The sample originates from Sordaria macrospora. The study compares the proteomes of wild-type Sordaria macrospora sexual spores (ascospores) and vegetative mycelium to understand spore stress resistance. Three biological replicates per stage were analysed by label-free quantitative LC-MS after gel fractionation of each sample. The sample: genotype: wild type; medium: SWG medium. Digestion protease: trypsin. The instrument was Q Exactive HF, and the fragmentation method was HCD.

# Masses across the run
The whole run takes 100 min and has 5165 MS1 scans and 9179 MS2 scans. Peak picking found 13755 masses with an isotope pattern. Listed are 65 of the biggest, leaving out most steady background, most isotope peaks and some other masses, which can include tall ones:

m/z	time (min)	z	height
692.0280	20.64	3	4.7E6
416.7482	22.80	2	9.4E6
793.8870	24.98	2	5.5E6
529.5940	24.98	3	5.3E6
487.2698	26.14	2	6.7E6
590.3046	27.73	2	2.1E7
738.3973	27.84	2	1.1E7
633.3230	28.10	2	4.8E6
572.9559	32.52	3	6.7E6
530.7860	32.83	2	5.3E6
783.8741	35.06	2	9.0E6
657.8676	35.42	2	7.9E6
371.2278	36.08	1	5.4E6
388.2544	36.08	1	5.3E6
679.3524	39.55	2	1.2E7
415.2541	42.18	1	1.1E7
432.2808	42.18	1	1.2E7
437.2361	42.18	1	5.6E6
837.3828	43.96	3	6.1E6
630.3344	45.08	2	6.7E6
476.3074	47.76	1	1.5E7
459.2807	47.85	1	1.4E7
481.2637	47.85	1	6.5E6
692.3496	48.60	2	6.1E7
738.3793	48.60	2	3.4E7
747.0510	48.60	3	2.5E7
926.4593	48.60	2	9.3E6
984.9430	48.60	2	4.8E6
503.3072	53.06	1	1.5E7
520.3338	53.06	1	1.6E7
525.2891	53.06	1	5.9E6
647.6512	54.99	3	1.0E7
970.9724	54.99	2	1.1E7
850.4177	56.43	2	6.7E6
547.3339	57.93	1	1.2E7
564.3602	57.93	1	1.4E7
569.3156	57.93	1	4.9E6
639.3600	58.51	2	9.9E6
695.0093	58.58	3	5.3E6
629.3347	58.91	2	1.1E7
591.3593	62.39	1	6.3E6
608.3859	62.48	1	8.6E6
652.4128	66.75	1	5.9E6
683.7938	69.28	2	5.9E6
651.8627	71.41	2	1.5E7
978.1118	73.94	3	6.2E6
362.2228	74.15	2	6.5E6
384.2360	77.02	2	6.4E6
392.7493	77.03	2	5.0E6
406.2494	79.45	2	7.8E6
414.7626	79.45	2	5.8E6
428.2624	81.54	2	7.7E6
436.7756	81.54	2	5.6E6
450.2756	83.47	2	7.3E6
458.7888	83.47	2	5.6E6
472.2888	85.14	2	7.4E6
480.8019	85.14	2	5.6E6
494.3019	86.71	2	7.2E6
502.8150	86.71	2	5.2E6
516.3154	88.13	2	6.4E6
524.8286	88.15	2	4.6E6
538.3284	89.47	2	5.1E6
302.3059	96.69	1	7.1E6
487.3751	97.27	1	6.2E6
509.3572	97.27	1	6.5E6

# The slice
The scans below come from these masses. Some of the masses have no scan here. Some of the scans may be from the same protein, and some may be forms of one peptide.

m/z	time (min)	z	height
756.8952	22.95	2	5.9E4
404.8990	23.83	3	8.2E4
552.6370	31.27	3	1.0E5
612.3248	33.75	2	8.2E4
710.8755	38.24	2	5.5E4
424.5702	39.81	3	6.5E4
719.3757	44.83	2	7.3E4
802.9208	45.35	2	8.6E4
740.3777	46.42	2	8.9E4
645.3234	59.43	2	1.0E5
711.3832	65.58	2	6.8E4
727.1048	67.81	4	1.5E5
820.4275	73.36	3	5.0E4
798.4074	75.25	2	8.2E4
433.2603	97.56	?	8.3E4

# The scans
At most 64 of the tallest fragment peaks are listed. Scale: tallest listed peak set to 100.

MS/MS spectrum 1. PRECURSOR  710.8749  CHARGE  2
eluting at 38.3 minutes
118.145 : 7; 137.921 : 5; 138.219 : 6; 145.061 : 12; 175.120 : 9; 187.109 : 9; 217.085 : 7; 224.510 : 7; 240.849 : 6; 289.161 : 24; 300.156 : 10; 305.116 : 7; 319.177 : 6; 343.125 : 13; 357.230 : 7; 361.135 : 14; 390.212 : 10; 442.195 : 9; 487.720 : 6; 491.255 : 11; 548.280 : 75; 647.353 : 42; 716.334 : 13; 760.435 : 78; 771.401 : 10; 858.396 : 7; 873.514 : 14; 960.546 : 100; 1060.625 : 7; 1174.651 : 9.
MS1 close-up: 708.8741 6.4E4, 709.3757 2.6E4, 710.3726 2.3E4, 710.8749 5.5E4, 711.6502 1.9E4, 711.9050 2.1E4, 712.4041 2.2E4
Leading candidate: GSTDVSIIVGTASGR as its M+1 isotope
Assignment confidence: 0.99
Peak identities:
b2 145.06
y1 175.12
int. VS 187.11
int. TD 217.09
y3 319.18
b4-H2O 343.13
b4 361.14
y4 390.21
b5-H2O 442.20
y5 491.26
y6 548.28
y7 647.35
y8 760.44
y9 873.51
y10 960.55
y12 1174.65

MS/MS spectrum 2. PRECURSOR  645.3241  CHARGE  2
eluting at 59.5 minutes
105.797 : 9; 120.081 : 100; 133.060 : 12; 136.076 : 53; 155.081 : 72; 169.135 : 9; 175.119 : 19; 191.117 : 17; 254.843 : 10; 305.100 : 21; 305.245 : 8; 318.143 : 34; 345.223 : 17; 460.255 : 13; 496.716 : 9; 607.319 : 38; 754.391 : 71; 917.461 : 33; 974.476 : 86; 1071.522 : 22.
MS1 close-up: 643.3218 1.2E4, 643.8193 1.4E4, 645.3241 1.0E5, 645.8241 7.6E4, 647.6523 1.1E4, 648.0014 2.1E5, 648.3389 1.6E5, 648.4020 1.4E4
Leading candidate: FAPGYFFDAVR
Assignment confidence: 0.99
Peak identities:
F immonium 120.08
Y immonium 136.08
int. PG 155.08
y1 175.12
a2 191.12
int. PGY 318.14
y3 345.22
y4 460.26
y5 607.32
y6 754.39
y7 917.46
y8 974.48
y9 1071.52

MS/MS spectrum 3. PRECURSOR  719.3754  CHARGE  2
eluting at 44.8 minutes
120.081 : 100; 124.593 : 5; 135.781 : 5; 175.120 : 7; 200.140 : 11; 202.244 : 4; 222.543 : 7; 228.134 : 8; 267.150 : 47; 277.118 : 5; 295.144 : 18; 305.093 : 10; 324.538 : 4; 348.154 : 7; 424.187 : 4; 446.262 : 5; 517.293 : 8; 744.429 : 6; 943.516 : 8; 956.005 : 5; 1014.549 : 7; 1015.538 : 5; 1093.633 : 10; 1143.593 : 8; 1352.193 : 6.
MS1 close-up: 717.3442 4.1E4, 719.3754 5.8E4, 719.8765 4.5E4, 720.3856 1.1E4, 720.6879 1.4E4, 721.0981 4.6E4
Leading candidate: FFEAAQVQADLAK
Assignment confidence: 0.99
Peak identities:
F immonium 120.08
y2-H2O 200.14
int. QV 228.13
a2 267.15
int. FE 277.12
b2 295.14
int. FEA 348.15
b3 424.19
y4 446.26
y5 517.29
y7 744.43
y9 943.52
y10 1014.55
y11 1143.59

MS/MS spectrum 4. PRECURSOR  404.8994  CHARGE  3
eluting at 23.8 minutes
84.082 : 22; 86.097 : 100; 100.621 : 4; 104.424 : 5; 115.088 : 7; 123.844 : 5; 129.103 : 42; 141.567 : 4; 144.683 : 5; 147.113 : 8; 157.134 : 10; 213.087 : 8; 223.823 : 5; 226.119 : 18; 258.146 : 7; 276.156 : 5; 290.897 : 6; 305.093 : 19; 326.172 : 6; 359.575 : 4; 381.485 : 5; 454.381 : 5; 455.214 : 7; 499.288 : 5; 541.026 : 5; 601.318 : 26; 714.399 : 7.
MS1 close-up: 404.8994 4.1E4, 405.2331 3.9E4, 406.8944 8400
Leading candidate: IAADKLPDIEK
Assignment confidence: 0.90
Peak identities:
K-NH3 immonium 84.08
L/I immonium 86.10
y1-H2O 129.10
y1 147.11
a2 157.13
int. PD 213.09
y2-H2O 258.15
y2 276.16
int. LPD 326.17
int. PDIE 455.21
b5 499.29
y5 601.32
y6 714.40

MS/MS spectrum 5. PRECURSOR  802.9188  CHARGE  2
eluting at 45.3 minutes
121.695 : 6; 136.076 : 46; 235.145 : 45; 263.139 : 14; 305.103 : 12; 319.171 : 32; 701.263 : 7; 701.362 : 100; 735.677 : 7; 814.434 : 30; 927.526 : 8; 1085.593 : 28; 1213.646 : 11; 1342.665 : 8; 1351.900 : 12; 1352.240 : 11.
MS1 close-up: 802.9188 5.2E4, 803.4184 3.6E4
Leading candidate: YVEQGTLIPLGDGSR
Assignment confidence: 0.99
Peak identities:
Y immonium 136.08
a2 235.15
b2 263.14
y3 319.17
y7 701.36
y8 814.43
y9 927.53
y11 1085.59
y12 1213.65

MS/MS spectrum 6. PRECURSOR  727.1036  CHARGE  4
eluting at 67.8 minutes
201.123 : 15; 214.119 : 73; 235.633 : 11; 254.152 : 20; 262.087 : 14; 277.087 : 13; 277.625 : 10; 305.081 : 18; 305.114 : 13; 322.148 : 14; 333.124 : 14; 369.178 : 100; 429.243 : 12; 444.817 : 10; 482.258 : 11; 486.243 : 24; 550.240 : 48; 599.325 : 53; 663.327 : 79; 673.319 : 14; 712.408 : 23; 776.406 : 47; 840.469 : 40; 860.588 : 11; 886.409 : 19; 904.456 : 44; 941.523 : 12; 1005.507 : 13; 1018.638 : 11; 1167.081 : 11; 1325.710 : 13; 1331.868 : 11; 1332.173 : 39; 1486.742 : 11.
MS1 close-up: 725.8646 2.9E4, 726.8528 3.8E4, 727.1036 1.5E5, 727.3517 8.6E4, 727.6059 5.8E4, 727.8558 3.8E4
Leading candidate: unidentified

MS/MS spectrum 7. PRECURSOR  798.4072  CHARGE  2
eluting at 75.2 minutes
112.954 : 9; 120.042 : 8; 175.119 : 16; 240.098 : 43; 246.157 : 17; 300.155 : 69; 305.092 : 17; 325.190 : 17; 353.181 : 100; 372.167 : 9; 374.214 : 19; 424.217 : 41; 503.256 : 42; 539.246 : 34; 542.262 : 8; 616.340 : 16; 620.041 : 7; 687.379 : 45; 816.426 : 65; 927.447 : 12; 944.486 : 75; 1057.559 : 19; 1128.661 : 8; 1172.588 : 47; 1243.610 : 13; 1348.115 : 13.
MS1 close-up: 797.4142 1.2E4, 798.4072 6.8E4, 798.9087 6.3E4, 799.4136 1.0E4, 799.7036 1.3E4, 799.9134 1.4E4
Leading candidate: (-17.03)-QQLADLQEALEQAR
Assignment confidence: 0.99
Peak identities:
y1 175.12
b2 240.10
y2 246.16
int. LAD 300.16
a3 325.19
b3 353.18
y3 374.21
b4 424.22
y4 503.26
b5 539.25
y5 616.34
y6 687.38
y7 816.43
y8-NH3 927.45
y8 944.49
y9 1057.56
y10 1172.59
y11 1243.61

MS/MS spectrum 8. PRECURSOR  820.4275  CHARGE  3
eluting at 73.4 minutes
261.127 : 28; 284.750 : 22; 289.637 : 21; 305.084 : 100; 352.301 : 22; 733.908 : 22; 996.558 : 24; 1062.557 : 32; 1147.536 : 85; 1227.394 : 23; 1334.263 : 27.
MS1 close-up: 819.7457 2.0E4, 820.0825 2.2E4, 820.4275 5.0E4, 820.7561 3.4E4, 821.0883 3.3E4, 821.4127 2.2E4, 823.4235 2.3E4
Leading candidate: M(+15.99)IIPAIIESQSLPGFVTNENNR
Assignment confidence: 0.60
Runners-up: anything else 0.40
Peak identities:
b2 261.13
y10 1147.54

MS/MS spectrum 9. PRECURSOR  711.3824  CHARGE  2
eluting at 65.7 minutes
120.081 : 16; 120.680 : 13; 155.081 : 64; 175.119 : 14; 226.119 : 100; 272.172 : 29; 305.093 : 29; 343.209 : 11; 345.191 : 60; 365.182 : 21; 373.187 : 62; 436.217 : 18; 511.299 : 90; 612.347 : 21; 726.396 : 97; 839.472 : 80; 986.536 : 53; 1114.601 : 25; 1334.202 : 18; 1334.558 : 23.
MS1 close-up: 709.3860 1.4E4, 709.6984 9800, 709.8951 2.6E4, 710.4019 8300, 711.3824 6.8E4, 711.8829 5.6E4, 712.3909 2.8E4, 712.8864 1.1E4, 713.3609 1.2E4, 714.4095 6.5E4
Leading candidate: (-17.03)-QVPGAFLNTPAAPR
Assignment confidence: 0.99
Peak identities:
F immonium 120.08
int. PG 155.08
y1 175.12
int. PGA 226.12
y2 272.17
y3 343.21
b4 365.18
int. PGAF 373.19
b5 436.22
y5 511.30
y6 612.35
y7 726.40
y8 839.47
y9 986.54
y11 1114.60

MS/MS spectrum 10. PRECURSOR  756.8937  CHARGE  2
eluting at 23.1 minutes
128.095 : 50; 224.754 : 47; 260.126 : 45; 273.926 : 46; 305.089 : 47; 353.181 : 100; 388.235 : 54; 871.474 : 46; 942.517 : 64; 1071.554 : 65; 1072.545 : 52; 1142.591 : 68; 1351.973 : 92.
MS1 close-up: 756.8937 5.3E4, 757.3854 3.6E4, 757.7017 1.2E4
Leading candidate: ELQAEANQAGIAAAR
Assignment confidence: 0.90
Peak identities:
b3-H2O 353.18
y9 871.47
y10 942.52
y11 1071.55
y12 1142.59

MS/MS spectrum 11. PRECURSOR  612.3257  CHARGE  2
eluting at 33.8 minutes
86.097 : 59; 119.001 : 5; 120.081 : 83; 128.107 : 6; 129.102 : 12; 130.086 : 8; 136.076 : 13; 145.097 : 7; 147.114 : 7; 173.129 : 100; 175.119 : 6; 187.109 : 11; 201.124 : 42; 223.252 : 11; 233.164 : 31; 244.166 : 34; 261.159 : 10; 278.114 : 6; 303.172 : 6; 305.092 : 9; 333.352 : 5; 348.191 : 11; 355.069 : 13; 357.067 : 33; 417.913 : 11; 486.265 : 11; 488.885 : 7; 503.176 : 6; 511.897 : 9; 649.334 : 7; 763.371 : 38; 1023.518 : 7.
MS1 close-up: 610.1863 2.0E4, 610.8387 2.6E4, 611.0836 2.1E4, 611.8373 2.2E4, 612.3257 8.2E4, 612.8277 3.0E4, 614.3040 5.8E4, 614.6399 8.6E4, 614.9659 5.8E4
Leading candidate: SIFINYGGQPK
Assignment confidence: 0.99
Peak identities:
L/I immonium 86.10
F immonium 120.08
y1-H2O 129.10
y1-NH3 130.09
Y immonium 136.08
y1 147.11
a2 173.13
b2 201.12
int. IF-CO 233.16
y2 244.17
int. IF 261.16
int. NY 278.11
b3 348.19
y5 486.27
y6 649.33
y7 763.37
y9 1023.52

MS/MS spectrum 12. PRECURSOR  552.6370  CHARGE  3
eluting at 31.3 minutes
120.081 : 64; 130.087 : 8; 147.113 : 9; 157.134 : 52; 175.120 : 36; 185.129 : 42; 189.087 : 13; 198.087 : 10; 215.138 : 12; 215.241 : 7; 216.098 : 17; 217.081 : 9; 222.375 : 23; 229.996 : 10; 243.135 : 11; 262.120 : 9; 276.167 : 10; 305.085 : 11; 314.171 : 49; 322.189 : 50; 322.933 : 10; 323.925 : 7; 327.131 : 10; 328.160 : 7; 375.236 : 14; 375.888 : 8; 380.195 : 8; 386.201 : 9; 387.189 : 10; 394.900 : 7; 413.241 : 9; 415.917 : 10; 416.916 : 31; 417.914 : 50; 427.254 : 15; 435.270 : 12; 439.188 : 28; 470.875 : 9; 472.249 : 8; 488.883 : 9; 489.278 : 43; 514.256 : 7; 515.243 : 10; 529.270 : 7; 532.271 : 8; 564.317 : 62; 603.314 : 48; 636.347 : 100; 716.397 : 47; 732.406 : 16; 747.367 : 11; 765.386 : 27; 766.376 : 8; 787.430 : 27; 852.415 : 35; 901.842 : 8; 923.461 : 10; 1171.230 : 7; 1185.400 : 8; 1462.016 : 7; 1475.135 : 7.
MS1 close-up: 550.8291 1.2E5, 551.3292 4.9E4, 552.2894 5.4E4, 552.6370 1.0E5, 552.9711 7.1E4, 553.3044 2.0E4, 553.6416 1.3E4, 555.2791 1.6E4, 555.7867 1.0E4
Leading candidate: LAEIVSQQAIAQQEK
Assignment confidence: 0.99
Peak identities:
y1-NH3 130.09
y1 147.11
a2 157.13
b2 185.13
b3 314.17
int. QQA 328.16
y3-H2O 386.20
y3-NH3 387.19
int. AEIV 413.24
b4 427.25
y4-H2O 514.26
y4-NH3 515.24
y4 532.27
y5 603.31
y6 716.40
y7 787.43

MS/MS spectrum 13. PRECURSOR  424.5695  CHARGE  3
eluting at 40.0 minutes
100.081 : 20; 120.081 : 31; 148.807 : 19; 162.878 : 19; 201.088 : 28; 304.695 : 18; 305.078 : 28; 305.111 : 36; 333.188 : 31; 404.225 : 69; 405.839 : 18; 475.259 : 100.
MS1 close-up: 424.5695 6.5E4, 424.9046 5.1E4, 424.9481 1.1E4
Leading candidate: AEEALVAIAAGTR
Assignment confidence: 0.90
Peak identities:
b2 201.09
y3 333.19
y4 404.23
y5 475.26

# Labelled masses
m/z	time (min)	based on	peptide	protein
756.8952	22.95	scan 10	ELQAEANQAGIAAAR	Uncharacterized protein (A0A8S8ZUT6)
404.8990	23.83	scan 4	IAADKLPDIEK	Non-repetitive nucleoporin (A0A8S8ZP08)
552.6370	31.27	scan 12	LAEIVSQQAIAQQEK	Uncharacterized protein (A0A8S8ZUT6)
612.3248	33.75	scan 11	SIFINYGGQPK	Non-repetitive nucleoporin (A0A8S8ZP08)
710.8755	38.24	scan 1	GSTDVSIIVGTASGR as its M+1 isotope	Non-repetitive nucleoporin (A0A8S8ZP08)
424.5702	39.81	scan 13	AEEALVAIAAGTR	Non-repetitive nucleoporin (A0A8S8ZP08)
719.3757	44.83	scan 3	FFEAAQVQADLAK	Non-repetitive nucleoporin (A0A8S8ZP08)
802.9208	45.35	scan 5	YVEQGTLIPLGDGSR	Non-repetitive nucleoporin (A0A8S8ZP08)
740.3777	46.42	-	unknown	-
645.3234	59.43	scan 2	FAPGYFFDAVR	Non-repetitive nucleoporin (A0A8S8ZP08)
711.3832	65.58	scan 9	(-17.03)-QVPGAFLNTPAAPR	Non-repetitive nucleoporin (A0A8S8ZP08)
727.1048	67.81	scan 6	unknown	-
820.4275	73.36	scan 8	M(+15.99)IIPAIIESQSLPGFVTNENNR (uncertain)	Uncharacterized protein (A0A8S8ZUT6), if the peptide is right
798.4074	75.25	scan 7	(-17.03)-QQLADLQEALEQAR	Uncharacterized protein (A0A8S8ZUT6)
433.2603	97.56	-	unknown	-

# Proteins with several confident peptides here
- Scans 1, 2, 3, 4, 5, 9, 11 and 13: 8 peptides of Non-repetitive nucleoporin (SMACR_01145, A0A8S8ZP08). These scans cover residues 9-22, 268-282, 507-517, 544-558, 671-681, 1089-1101, 1164-1174 and 1389-1401 of its 1440 residues.
- Scans 7, 10 and 12: 3 peptides of Uncharacterized protein (SMACR_04508, A0A8S8ZUT6). These scans cover residues 989-1003, 1065-1078 and 1543-1557 of its 1595 residues. Scan 8 may belong here too.